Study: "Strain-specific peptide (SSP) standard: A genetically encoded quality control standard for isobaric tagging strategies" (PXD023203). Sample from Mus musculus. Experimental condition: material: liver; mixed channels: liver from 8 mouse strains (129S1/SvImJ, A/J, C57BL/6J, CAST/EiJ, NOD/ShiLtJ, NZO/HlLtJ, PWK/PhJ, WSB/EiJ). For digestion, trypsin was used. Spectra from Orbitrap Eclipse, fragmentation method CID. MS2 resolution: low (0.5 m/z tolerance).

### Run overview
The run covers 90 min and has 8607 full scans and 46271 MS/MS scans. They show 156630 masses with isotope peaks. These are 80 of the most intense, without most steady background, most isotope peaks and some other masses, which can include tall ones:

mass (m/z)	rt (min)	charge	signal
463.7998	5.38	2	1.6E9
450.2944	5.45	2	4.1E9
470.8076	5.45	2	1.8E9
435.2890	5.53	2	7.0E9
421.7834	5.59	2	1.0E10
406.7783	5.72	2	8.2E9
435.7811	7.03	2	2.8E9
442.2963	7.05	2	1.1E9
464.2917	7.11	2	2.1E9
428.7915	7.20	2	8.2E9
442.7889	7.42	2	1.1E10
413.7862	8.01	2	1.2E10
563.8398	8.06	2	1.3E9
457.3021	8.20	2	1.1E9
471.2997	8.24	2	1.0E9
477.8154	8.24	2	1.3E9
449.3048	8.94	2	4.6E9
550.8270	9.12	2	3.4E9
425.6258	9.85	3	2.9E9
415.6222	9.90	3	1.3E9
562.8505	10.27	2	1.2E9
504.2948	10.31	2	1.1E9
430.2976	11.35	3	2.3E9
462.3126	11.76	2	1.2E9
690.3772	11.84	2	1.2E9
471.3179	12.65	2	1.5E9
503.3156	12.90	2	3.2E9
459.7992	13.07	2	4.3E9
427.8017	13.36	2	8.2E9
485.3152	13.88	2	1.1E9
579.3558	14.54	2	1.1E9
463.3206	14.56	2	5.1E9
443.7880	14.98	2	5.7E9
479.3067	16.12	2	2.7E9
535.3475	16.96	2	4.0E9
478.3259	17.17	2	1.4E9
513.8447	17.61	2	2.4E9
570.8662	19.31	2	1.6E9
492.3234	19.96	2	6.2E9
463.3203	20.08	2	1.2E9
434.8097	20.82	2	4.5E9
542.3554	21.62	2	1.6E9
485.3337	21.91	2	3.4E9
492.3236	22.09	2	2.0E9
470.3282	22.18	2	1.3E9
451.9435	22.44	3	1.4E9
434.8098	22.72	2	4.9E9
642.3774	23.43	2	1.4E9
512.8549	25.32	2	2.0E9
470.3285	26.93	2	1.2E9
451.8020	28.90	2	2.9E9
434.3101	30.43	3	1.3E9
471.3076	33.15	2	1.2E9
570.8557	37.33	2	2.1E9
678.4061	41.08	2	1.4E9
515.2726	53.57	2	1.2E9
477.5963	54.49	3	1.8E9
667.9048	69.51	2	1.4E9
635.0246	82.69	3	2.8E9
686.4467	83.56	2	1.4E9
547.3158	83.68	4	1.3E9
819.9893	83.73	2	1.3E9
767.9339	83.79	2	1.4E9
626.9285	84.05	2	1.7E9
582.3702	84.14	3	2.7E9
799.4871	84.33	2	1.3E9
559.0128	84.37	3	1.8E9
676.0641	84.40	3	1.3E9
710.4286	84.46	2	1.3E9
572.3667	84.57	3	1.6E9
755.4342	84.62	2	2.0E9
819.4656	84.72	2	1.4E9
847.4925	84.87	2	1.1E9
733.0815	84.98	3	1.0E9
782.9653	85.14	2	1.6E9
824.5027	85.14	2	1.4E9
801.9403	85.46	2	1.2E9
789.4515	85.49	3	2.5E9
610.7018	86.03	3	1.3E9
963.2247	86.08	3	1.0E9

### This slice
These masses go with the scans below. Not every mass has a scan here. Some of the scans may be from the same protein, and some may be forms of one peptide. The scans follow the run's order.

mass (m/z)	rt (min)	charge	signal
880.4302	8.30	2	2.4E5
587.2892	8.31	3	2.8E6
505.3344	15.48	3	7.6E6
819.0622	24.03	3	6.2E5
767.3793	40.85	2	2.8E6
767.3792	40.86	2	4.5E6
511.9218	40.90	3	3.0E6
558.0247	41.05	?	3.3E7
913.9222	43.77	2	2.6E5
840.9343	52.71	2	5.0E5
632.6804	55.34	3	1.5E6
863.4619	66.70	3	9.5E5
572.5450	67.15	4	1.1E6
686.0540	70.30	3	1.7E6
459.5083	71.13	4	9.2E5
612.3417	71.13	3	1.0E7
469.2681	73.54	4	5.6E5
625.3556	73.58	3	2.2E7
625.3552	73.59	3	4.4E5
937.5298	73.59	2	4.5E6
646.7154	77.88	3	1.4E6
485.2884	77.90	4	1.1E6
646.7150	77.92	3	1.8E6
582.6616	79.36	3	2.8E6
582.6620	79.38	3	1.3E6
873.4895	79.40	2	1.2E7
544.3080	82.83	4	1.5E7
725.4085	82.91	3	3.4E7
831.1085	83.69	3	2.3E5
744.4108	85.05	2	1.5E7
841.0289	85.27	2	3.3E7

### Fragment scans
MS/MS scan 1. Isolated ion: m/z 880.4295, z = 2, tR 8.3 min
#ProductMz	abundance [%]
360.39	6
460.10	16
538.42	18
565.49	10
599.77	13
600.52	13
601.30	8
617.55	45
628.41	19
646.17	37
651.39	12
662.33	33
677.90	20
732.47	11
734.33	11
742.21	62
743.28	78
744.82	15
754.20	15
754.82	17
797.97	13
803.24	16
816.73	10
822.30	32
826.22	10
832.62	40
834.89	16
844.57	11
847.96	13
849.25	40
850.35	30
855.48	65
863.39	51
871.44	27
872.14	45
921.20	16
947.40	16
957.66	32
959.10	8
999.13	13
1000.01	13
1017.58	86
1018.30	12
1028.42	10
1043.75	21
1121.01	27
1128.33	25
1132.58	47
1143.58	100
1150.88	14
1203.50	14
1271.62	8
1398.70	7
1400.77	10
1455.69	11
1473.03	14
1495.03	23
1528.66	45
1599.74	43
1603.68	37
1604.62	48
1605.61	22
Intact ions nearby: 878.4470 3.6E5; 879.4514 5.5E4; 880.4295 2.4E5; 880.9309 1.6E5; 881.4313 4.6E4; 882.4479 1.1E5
Suggested sequence: (tmtpro)-GHEDTIADQEANR [high]
Peak assignments: 360.39 [y3]; 617.55 [y5]; 732.47 [y6]; 803.24 [y7]; 1017.58 [y9]; 1132.58 [y10]; 1398.70 [y12]; 628.41 [b3]; 743.28 [b4]; 844.57 [b5]; 957.66 [b6]; 1028.42 [b7]; 1143.58 [b8]; 1271.62 [b9]; 1400.77 [b10]; 600.52 [a3]; 871.44 [precursor-H2O++]

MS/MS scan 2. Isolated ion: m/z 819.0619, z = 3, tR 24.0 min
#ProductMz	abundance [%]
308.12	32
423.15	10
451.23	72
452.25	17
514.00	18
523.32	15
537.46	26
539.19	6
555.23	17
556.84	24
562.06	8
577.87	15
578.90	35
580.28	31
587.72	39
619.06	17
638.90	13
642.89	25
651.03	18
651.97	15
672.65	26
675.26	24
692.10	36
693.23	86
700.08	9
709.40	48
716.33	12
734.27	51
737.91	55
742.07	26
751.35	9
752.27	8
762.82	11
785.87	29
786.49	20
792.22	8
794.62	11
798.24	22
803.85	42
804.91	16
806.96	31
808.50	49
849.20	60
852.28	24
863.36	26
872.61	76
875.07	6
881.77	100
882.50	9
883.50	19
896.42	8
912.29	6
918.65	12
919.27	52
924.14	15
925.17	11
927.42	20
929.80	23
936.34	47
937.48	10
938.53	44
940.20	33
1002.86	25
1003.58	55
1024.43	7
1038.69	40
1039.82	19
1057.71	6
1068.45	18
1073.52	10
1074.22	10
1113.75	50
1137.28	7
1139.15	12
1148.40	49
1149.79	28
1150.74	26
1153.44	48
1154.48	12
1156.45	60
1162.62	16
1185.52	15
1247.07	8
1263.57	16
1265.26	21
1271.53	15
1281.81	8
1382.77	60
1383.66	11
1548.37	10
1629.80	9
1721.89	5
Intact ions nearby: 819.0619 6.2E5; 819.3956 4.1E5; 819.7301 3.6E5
Suggested sequence: (tmtpro)-QGEDN(deam)SHTQDTEDLEK(tmtpro) [fairly high]
Peak assignments: 451.23 [y1]; 580.28 [y2]; 693.23 [y3]; 808.50 [y4]; 1038.69 [y6]; 1153.44 [y7]; 1382.77 [y9]; 692.10 [y9++]; 803.85 [y11++]; 1721.89 [y12]; 619.06 [b3]; 734.27 [b4]; 849.20 [b5]; 936.34 [b6]; 1073.52 [b7]; 537.46 [b7++]; 587.72 [b8++]; 709.40 [b10++]; 881.77 [b13++]; 938.53 [b14++]; 716.33 [b4-H2O]; 578.90 [b8-H2O++]; 642.89 [b9-H2O++]; 675.26 [y3-H2O or y15+++]; 919.27 [y13++ or b6-NH3]; 1002.86 [b15++ or y15-H2O++]; 452.25 [y1 iso1]; 1039.82 [y6 iso1]; 1154.48 [y7 iso1]; 1383.66 [y9 iso1]

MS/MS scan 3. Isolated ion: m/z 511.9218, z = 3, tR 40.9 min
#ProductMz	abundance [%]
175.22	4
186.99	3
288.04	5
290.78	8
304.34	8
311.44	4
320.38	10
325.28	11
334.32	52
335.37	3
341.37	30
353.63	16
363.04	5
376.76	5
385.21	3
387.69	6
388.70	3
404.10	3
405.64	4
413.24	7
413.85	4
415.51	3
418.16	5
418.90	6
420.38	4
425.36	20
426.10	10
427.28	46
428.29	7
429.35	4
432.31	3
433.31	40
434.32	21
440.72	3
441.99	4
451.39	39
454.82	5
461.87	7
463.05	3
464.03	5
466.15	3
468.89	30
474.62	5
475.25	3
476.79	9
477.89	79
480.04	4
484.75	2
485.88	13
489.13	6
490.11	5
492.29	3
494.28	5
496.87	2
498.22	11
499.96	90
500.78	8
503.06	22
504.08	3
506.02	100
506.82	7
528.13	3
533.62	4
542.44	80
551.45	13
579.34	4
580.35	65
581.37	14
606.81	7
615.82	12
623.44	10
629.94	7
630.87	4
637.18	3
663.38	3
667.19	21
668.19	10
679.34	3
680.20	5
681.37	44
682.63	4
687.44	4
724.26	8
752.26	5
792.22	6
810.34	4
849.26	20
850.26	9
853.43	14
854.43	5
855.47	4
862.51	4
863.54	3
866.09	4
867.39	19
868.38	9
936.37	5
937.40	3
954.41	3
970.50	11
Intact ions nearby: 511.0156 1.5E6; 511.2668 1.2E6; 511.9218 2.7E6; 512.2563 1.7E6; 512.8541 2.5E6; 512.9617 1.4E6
Suggested sequence: (tmtpro)-QFSGETFEER [high]
Peak assignments: 175.22 [y1]; 681.37 [y5]; 341.37 [y5++]; 810.34 [y6]; 867.39 [y7]; 334.32 [b3++]; 853.43 [b5]; 427.28 [b5++]; 615.82 [b8++]; 425.36 [y7-H2O++]; 290.78 [y4++ or b2++]; 433.31 [b1 or y3]; 468.89 [b6-H2O++ or y8-H2O++]; 477.89 [y8++ or b6++]; 542.44 [b7-H2O++ or y9-H2O++]; 551.45 [y9++ or b7++]; 580.35 [b2 or y4]; 506.02 [precursor-H2O+++]; 854.43 [b5 iso1]; 868.38 [y7 iso1]

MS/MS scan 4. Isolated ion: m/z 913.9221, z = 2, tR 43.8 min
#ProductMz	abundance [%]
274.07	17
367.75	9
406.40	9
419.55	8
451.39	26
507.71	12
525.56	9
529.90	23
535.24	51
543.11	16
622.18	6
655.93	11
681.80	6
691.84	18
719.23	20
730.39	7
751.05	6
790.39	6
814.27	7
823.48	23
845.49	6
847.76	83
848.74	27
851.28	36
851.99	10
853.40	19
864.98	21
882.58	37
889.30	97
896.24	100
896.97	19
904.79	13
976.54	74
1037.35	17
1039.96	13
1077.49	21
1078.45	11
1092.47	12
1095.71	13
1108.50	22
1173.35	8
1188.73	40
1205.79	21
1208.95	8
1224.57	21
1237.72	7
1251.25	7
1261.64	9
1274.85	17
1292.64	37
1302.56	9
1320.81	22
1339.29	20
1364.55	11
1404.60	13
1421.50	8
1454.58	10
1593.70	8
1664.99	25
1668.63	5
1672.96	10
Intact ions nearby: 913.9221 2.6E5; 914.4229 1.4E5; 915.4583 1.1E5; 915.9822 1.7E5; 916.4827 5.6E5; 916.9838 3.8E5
Suggested sequence: (tmtpro)-TEPSAWTQDTGDTN [high]
Peak assignments: 622.18 [y6]; 851.28 [y8]; 1037.35 [y9]; 1108.50 [y10]; 1292.64 [y12]; 406.40 [b1]; 535.24 [b2]; 719.23 [b4]; 790.39 [b5]; 976.54 [b6]; 1077.49 [b7]; 1205.79 [b8]; 1320.81 [b9]; 1593.70 [b12]; 1302.56 [b9-H2O]; 1404.60 [b10-NH3 or y13-NH3]; 904.79 [precursor-H2O++]; 1078.45 [b7 iso1]

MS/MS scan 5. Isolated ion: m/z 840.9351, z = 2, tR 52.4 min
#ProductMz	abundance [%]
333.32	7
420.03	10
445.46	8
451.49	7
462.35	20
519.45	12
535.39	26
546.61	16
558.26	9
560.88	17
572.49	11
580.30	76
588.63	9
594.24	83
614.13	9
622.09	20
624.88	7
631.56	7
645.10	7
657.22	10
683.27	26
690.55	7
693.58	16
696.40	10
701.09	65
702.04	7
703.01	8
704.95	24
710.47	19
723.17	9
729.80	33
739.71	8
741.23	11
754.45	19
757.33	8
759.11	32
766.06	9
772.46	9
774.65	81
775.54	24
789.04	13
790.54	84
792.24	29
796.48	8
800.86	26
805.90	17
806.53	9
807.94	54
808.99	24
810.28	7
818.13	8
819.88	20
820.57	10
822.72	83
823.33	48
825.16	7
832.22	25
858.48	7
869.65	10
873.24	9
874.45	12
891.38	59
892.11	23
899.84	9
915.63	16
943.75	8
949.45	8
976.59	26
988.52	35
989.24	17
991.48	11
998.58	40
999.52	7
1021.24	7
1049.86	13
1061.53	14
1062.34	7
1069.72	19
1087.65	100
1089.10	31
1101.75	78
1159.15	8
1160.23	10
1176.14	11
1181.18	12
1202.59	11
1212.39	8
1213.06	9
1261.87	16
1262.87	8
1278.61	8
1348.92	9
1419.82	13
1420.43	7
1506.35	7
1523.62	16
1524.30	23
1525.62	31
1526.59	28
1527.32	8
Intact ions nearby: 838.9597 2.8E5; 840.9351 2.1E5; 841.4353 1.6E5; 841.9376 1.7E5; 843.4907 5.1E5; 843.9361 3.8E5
Suggested sequence: (tmtpro)-SSTPLPTVSSSAEN [high]
Peak assignments: 333.32 [y3]; 420.03 [y4]; 594.24 [y6]; 891.38 [y9]; 1202.59 [y12]; 580.30 [b3]; 790.54 [b5]; 988.52 [b7]; 1087.65 [b8]; 1419.82 [b12]; 772.46 [b5-H2O]; 1069.72 [b8-H2O]; 832.22 [precursor-H2O++]

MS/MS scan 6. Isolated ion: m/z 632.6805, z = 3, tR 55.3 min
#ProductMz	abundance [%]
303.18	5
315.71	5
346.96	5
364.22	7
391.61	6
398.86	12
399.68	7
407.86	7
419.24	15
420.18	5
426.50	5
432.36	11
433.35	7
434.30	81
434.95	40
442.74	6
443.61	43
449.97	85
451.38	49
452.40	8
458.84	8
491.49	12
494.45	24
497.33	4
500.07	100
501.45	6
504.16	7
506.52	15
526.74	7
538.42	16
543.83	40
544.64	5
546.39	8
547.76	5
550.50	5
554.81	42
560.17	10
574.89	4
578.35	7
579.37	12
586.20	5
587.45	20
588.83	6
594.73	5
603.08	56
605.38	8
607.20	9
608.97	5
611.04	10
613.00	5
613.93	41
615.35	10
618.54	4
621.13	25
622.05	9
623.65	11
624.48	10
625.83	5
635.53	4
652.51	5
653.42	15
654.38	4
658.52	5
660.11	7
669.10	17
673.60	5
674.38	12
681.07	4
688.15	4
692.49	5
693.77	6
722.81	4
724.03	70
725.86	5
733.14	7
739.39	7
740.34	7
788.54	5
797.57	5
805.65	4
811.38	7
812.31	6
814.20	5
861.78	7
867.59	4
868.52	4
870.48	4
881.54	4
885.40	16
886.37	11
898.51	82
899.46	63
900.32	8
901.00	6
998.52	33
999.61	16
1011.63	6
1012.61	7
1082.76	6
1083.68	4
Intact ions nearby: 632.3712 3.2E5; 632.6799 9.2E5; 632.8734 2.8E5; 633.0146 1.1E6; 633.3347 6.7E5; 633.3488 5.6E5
Suggested sequence: (tmtpro)-NPNPSALPQLQEQR [high]
Peak assignments: 303.18 [y2]; 432.36 [y3]; 560.17 [y4]; 898.51 [y7]; 449.97 [y7++]; 1011.63 [y8]; 506.52 [y8++]; 419.24 [b1]; 885.40 [b6]; 998.52 [b7]; 500.07 [b7++]; 669.10 [b10++]; 724.03 [b11-H2O++]; 420.18 [b1 iso1]; 886.37 [b6 iso1]; 999.61 [b7 iso1]

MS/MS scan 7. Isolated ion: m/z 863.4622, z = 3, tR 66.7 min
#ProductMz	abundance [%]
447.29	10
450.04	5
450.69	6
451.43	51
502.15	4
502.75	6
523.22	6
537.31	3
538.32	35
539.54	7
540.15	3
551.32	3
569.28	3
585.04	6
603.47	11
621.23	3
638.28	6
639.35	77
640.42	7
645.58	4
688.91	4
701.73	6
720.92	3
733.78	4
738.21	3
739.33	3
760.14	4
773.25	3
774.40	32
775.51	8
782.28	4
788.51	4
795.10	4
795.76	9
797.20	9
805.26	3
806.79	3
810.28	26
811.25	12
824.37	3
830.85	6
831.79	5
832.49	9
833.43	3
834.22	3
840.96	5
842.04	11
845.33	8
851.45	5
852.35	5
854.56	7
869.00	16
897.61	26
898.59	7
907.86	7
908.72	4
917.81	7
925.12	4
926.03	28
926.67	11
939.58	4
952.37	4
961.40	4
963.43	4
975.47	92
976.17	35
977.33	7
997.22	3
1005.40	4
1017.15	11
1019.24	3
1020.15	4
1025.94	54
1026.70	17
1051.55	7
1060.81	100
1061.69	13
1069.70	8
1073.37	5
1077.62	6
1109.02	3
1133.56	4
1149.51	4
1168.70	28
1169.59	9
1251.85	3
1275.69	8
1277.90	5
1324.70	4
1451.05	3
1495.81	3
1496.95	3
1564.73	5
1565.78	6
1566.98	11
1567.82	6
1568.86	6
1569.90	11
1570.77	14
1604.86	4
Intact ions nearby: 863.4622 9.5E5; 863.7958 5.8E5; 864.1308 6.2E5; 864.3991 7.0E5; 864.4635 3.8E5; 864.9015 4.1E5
Suggested sequence: (tmtpro)-AAPTEPPEAPEAT(fo)AAGGVTSK(tmtpro) [medium]
Peak assignments: 451.43 [y1]; 538.32 [y2]; 639.35 [y3]; 447.29 [b2]; 774.40 [b5]; 1168.70 [b9]; 869.00 [b15++]; 897.61 [b16++]; 926.03 [b17++]; 975.47 [b18++]; 1025.94 [b19++]; 1069.70 [b20++]; 1017.15 [b19-H2O++]; 1060.81 [b20-H2O++]; 640.42 [y3 iso1]; 775.51 [b5 iso1]; 1169.59 [b9 iso1]

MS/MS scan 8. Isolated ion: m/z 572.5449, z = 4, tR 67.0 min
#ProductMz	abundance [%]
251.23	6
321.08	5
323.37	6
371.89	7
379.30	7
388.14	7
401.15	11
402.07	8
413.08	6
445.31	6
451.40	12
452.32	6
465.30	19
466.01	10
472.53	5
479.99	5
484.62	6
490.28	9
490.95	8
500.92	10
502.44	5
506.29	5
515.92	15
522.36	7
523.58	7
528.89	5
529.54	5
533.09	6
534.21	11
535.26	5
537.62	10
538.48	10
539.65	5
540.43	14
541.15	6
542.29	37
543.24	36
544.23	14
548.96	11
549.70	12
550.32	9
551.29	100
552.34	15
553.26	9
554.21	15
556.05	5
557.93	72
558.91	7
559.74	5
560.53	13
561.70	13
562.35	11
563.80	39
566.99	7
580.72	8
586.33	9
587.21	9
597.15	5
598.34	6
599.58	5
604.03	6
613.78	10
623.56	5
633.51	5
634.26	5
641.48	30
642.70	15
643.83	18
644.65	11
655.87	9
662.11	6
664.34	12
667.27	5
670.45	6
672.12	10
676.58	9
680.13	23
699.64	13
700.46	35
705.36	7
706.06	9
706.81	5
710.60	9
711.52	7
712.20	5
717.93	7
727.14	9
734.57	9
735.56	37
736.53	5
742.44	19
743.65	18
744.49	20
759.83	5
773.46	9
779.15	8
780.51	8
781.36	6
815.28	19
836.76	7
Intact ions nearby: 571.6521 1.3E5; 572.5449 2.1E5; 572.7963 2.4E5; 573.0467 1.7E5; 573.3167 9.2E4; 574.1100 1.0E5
Suggested sequence: (tmtpro)-MDIHQAGGGINFTVEHTR [high]
Peak assignments: 542.29 [y4]; 641.48 [y5]; 742.44 [y6]; 680.13 [y13++]; 551.29 [b2]; 664.34 [b3]; 465.30 [b5++]; 500.92 [b6++]; 557.93 [b8++]; 586.33 [b9++]; 773.46 [b12++ or a4]; 552.34 [b2 iso1]

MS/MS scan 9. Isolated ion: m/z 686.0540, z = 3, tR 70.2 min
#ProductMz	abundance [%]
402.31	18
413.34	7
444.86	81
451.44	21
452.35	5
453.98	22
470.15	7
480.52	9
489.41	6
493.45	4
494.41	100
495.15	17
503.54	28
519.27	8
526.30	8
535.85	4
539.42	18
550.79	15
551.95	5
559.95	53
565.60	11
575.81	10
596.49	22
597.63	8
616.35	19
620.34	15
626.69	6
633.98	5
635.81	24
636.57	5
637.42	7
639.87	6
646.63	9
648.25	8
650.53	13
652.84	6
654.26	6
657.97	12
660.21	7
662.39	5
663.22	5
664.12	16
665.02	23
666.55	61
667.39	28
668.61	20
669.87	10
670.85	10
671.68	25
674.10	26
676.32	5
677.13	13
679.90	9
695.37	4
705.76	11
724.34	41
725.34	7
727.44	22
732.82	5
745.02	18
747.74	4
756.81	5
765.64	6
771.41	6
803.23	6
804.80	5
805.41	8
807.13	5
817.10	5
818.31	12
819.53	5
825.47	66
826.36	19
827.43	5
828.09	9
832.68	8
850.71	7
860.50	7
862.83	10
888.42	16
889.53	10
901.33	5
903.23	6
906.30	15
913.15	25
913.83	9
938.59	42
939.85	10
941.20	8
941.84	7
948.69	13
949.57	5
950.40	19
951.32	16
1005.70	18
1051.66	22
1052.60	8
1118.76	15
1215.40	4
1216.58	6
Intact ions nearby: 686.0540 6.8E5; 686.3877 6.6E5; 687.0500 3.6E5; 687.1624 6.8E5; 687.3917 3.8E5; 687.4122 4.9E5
Suggested sequence: (tmtpro)-S(fo)VTGQTVLITGAGHGIGR [medium]; or (tmtpro)-SVT(fo)GQTVLITGAGHGIGR [very low]
Peak assignments for the leading candidate: 402.31 [y4]; 539.42 [y5]; 596.49 [y6]; 667.39 [y7]; 724.34 [y8]; 825.47 [y9]; 413.34 [y9++]; 938.59 [y10]; 1051.66 [y11]; 526.30 [y11++]; 575.81 [y12++]; 519.27 [b2]; 620.34 [b3]; 805.41 [b5]; 1005.70 [b7]; 1118.76 [b8]; 559.95 [b8++]; 616.35 [b9++]; 828.09 [b14++]; 913.15 [b16++]; 657.97 [b10-H2O++]; 597.63 [y6 iso1]; 725.34 [y8 iso1]; 826.36 [y9 iso1]; 1052.60 [y11 iso1]

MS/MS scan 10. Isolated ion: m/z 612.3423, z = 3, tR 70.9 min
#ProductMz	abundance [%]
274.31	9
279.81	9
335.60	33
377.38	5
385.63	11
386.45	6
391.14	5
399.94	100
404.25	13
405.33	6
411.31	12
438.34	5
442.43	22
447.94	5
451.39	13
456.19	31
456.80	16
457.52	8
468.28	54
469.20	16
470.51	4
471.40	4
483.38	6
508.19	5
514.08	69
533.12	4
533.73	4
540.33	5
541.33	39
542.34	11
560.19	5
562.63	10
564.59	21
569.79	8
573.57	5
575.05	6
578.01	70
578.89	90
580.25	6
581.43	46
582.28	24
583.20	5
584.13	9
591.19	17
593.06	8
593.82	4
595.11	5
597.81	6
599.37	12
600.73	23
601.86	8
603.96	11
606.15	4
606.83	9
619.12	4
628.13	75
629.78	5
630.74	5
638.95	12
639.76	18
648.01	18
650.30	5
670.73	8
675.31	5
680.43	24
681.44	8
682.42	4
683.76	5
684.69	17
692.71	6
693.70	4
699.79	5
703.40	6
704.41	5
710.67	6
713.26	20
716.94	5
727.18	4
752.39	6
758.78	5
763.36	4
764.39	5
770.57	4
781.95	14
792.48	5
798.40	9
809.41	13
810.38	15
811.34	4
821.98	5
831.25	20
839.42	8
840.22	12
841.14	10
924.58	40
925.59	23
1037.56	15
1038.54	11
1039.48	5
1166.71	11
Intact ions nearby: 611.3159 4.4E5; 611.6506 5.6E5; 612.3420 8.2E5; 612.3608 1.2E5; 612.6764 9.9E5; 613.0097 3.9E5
Suggested sequence: (tmtpro)-VHQEIDEVIGHVR [high]
Peak assignments: 274.31 [y2]; 411.31 [y3]; 468.28 [y4]; 581.43 [y5]; 680.43 [y6]; 809.41 [y7]; 924.58 [y8]; 1037.56 [y9]; 1166.71 [y10]; 584.13 [y10++]; 648.01 [y11++]; 404.25 [b1]; 541.33 [b2]; 335.60 [b3++]; 798.40 [b4]; 399.94 [b4++]; 456.19 [b5++]; 514.08 [b6++]; 628.13 [b8++]; 684.69 [b9++]; 831.25 [b12++]; 638.95 [y11-H2O++]; 469.20 [y4 iso1]; 542.34 [b2 iso1]; 582.28 [y5 iso1]; 681.44 [y6 iso1]; 925.59 [y8 iso1]; 1038.54 [y9 iso1]

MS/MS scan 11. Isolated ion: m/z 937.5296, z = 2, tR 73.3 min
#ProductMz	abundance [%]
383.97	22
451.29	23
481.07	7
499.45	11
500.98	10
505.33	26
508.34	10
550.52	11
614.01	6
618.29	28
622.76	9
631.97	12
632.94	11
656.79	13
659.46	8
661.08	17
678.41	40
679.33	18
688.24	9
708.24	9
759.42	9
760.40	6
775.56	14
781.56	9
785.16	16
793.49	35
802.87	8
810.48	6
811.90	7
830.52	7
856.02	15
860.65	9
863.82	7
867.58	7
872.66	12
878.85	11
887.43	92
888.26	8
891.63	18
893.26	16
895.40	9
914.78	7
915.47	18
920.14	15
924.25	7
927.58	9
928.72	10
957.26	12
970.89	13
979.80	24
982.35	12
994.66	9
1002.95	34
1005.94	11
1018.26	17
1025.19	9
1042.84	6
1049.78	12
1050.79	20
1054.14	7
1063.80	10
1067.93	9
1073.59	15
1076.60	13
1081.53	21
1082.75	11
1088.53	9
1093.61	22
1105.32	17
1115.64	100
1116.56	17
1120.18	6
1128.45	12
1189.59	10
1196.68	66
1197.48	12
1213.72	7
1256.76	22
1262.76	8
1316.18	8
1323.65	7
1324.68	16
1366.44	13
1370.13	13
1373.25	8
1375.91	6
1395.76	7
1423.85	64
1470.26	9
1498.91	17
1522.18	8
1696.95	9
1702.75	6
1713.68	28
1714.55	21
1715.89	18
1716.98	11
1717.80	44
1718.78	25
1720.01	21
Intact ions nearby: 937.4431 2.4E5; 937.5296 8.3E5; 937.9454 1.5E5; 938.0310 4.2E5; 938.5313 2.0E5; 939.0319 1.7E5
Suggested sequence: (tmtpro)-AEIYNSVDQVK(tmtpro) [high]
Peak assignments: 451.29 [y1]; 550.52 [y2]; 678.41 [y3]; 793.49 [y4]; 979.80 [y6]; 1093.61 [y7]; 1256.76 [y8]; 1498.91 [y10]; 505.33 [b2]; 618.29 [b3]; 781.56 [b4]; 895.40 [b5]; 982.35 [b6]; 1081.53 [b7]; 1196.68 [b8]; 1324.68 [b9]; 1423.85 [b10]; 775.56 [y4-H2O]; 1076.60 [y7-NH3]; 867.58 [a5]; 1395.76 [a10]; 928.72 [precursor-H2O++]; 679.33 [y3 iso1]; 1197.48 [b8 iso1]

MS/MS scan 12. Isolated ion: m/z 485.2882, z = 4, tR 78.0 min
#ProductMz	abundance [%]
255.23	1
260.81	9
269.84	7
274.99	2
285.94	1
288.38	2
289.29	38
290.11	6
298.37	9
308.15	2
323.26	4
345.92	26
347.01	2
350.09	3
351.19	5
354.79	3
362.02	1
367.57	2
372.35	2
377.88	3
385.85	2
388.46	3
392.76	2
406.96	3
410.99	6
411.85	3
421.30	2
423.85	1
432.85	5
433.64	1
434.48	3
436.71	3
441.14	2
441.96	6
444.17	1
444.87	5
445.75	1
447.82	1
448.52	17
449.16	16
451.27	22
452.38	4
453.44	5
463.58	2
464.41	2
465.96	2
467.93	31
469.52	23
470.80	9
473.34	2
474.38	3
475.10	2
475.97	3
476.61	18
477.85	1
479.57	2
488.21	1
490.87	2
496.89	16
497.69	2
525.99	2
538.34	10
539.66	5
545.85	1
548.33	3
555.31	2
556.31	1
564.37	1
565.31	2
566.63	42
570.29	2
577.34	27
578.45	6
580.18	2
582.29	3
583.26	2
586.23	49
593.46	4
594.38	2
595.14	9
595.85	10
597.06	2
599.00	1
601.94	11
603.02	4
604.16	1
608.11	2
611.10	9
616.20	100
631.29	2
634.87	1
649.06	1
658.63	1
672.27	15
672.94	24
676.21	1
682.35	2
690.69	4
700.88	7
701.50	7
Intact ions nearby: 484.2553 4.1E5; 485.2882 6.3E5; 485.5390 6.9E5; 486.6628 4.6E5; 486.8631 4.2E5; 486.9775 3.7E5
Suggested sequence: (tmtpro)-QHELYVGVLGSK(tmtpro) [high]
Peak assignments: 451.27 [y1]; 538.34 [y2]; 595.14 [y3]; 298.37 [y3++]; 566.63 [b7++]; 616.20 [b8++]; 672.27 [b9++]; 577.34 [y3-H2O]; 452.38 [y1 iso1]; 578.45 [y3-H2O iso1]

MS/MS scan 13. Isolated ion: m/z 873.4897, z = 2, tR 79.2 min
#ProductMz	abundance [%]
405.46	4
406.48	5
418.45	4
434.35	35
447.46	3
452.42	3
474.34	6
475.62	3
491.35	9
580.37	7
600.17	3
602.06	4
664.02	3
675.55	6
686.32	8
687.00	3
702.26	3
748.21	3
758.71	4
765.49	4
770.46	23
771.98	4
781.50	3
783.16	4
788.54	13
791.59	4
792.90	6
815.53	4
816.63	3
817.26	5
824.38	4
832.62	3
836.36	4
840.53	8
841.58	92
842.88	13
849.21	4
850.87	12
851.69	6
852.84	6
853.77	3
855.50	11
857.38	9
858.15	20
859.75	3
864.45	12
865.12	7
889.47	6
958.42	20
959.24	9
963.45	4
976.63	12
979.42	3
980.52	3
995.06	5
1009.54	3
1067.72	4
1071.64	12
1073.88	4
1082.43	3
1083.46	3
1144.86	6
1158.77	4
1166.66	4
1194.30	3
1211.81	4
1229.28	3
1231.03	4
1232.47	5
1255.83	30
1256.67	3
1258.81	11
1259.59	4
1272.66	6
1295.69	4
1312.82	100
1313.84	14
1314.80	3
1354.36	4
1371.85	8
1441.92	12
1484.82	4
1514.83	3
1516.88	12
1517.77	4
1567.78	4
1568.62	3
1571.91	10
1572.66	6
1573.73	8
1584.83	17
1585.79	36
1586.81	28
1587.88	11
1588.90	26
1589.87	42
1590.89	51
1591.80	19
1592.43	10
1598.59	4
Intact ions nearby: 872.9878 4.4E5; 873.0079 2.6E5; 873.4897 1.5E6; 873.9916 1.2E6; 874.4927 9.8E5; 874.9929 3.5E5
Suggested sequence: (tmtpro)-EGPSLTSPAQVLSR [high]
Peak assignments: 1071.64 [y10]; 1158.77 [y11]; 1255.83 [y12]; 1312.82 [y13]; 434.35 [b1]; 491.35 [b2]; 675.55 [b4]; 788.54 [b5]; 976.63 [b7]; 1371.85 [b11]; 1484.82 [b12]; 1571.91 [b13]; 840.53 [y8-NH3]; 770.46 [y7 or b5-H2O]; 864.45 [precursor-H2O++]; 1256.67 [y12 iso1]; 1313.84 [y13 iso1]

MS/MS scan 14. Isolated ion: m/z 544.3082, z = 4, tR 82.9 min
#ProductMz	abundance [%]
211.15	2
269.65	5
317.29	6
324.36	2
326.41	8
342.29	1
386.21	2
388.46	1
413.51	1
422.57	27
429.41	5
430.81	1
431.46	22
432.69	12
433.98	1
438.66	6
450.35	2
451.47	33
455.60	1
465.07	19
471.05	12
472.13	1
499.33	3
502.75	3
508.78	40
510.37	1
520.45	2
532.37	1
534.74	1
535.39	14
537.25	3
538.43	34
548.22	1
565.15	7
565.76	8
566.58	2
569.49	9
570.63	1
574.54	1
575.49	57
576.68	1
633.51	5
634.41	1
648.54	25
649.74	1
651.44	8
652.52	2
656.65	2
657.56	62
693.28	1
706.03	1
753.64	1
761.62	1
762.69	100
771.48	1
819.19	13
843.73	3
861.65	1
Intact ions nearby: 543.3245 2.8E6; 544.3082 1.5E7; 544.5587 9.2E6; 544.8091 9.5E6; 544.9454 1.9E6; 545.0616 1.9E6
Suggested sequence: (tmtpro)-EAEHPFNPSPLLSK(tmtpro) [high]
Peak assignments: 451.47 [y1]; 538.43 [y2]; 269.65 [y2++]; 651.44 [y3]; 326.41 [y3++]; 431.46 [y5++]; 386.21 [b4++]; 657.56 [b9++]; 762.69 [b11++]; 819.19 [b12++]; 520.45 [y2-H2O]; 633.51 [y3-H2O]; 843.73 [y5-H2O]; 648.54 [b9-H2O++]; 652.52 [y3 iso1]

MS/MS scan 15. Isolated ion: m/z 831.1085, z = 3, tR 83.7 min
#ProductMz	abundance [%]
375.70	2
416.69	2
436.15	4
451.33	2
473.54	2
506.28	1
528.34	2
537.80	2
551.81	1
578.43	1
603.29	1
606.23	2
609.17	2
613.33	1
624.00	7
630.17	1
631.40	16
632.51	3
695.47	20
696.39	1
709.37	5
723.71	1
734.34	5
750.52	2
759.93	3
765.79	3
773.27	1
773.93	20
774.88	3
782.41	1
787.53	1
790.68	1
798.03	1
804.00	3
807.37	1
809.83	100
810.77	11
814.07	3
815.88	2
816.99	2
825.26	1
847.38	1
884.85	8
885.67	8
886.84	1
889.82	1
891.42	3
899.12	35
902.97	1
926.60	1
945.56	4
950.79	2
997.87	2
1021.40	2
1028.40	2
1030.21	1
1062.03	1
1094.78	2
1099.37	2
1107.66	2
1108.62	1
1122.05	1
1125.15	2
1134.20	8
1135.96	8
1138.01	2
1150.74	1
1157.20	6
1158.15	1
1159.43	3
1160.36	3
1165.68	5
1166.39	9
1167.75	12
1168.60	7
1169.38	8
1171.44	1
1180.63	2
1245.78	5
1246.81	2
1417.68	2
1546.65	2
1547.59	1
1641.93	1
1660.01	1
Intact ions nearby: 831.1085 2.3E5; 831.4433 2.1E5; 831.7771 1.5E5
Suggested sequence: (tmtpro)-MGLQINFHGDELHPM(ox)K(tmtpro) [high]
Peak assignments: 695.47 [y3]; 945.56 [y5]; 765.79 [y10++]; 436.15 [b1]; 734.34 [b4]; 1245.78 [b8]; 709.37 [b10++]; 1546.65 [b11]; 773.93 [b11++]; 899.12 [b13++]; 814.07 [y11-H2O++]; 696.39 [y3 iso1]; 1547.59 [b11 iso1]

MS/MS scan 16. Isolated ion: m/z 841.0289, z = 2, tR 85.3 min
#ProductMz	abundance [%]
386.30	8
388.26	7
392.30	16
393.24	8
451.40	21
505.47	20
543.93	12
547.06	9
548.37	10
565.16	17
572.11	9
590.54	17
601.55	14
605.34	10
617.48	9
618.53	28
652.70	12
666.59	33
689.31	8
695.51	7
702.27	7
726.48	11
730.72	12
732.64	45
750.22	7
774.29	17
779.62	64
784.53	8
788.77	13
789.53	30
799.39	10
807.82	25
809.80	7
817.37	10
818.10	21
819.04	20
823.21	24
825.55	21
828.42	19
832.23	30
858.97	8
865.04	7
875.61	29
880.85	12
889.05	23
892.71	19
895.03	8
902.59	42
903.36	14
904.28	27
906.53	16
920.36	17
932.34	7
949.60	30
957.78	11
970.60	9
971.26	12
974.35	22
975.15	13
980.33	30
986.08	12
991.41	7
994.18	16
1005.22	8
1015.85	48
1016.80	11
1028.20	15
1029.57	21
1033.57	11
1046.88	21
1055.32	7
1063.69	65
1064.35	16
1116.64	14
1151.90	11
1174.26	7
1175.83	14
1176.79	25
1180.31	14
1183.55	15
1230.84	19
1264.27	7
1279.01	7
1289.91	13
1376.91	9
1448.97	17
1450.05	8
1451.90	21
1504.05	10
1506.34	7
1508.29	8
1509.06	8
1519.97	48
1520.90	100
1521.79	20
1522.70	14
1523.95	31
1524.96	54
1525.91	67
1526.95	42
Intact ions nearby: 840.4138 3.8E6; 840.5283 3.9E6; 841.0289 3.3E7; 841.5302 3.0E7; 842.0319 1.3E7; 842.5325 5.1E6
Suggested sequence: (tmtpro)-SLINGILTNK(tmtpro) [high]
Peak assignments: 451.40 [y1]; 666.59 [y3]; 779.62 [y4]; 892.71 [y5]; 949.60 [y6]; 1063.69 [y7]; 1176.79 [y8]; 1289.91 [y9]; 392.30 [b1]; 505.47 [b2]; 618.53 [b3]; 732.64 [b4]; 789.53 [b5]; 902.59 [b6]; 1015.85 [b7]; 1230.84 [b9]; 548.37 [y2-NH3]; 875.61 [y5-NH3]; 590.54 [a3]; 832.23 [precursor-H2O++]; 1016.80 [b7 iso1]

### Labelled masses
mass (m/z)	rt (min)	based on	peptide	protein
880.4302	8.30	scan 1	(tmtpro)-GHEDTIADQEANR	Saa1
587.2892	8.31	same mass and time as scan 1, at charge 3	(tmtpro)-GHEDTIADQEANR	Saa1
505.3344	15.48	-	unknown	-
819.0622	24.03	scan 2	(tmtpro)-QGEDN(deam)SHTQDTEDLEK(tmtpro)	Mtdh
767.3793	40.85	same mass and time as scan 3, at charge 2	(tmtpro)-QFSGETFEER	Amdhd1
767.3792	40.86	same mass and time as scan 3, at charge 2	(tmtpro)-QFSGETFEER	Amdhd1
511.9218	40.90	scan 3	(tmtpro)-QFSGETFEER	Amdhd1
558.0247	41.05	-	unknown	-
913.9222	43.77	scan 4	(tmtpro)-TEPSAWTQDTGDTN	Mtdh
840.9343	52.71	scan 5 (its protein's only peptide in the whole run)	(tmtpro)-SSTPLPTVSSSAEN	Tmpo (rests on one peptide)
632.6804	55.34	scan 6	(tmtpro)-NPNPSALPQLQEQR	Serpinf2
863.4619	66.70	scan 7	(tmtpro)-AAPTEPPEAPEAT(fo)AAGGVTSK(tmtpro) (uncertain)	Tkfc, if the peptide is right
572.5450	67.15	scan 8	(tmtpro)-MDIHQAGGGINFTVEHTR	Amdhd1
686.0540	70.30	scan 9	(tmtpro)-S(fo)VTGQTVLITGAGHGIGR (site uncertain)	Hsd17b13
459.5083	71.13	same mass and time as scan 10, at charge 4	(tmtpro)-VHQEIDEVIGHVR	Cyp2d26
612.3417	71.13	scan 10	(tmtpro)-VHQEIDEVIGHVR	Cyp2d26
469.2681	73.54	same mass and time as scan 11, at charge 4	(tmtpro)-AEIYNSVDQVK(tmtpro)	Hsd17b13
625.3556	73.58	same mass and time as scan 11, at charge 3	(tmtpro)-AEIYNSVDQVK(tmtpro)	Hsd17b13
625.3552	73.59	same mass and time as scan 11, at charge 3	(tmtpro)-AEIYNSVDQVK(tmtpro)	Hsd17b13
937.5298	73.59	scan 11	(tmtpro)-AEIYNSVDQVK(tmtpro)	Hsd17b13
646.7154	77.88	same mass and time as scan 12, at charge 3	(tmtpro)-QHELYVGVLGSK(tmtpro)	Ddah1
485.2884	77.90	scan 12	(tmtpro)-QHELYVGVLGSK(tmtpro)	Ddah1
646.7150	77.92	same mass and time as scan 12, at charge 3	(tmtpro)-QHELYVGVLGSK(tmtpro)	Ddah1
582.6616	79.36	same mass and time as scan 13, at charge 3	(tmtpro)-EGPSLTSPAQVLSR	Tkfc
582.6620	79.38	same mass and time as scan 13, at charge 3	(tmtpro)-EGPSLTSPAQVLSR	Tkfc
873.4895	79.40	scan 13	(tmtpro)-EGPSLTSPAQVLSR	Tkfc
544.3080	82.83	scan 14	(tmtpro)-EAEHPFNPSPLLSK(tmtpro)	Cyp2d26
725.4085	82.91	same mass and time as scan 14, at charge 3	(tmtpro)-EAEHPFNPSPLLSK(tmtpro)	Cyp2d26
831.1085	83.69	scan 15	(tmtpro)-MGLQINFHGDELHPM(ox)K(tmtpro)	Amdhd1
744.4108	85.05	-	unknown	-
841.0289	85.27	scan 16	(tmtpro)-SLINGILTNK(tmtpro)	Hsd17b13

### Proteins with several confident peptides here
- Scans 2 and 4: 2 peptides of Protein LYRIC (Mtdh, Q80WJ7). These scans cover residues 314-327 and 449-464 of its 579 residues.
- Scans 3, 8 and 15: 3 peptides of Probable imidazolonepropionase (Amdhd1, Q9DBA8). These scans cover residues 62-71, 110-127 and 253-268 of its 426 residues.
- Scans 9, 11 and 16: 3 peptides of 17-beta-hydroxysteroid dehydrogenase 13 (Hsd17b13, Q8VCR2). These scans cover residues 33-50, 98-108 and 245-254 of its 304 residues.
- Scans 10 and 14: 2 peptides of Cytochrome P450 2D26 (Cyp2d26, Q8CIM7). These scans cover residues 170-183 and 334-346 of its 500 residues.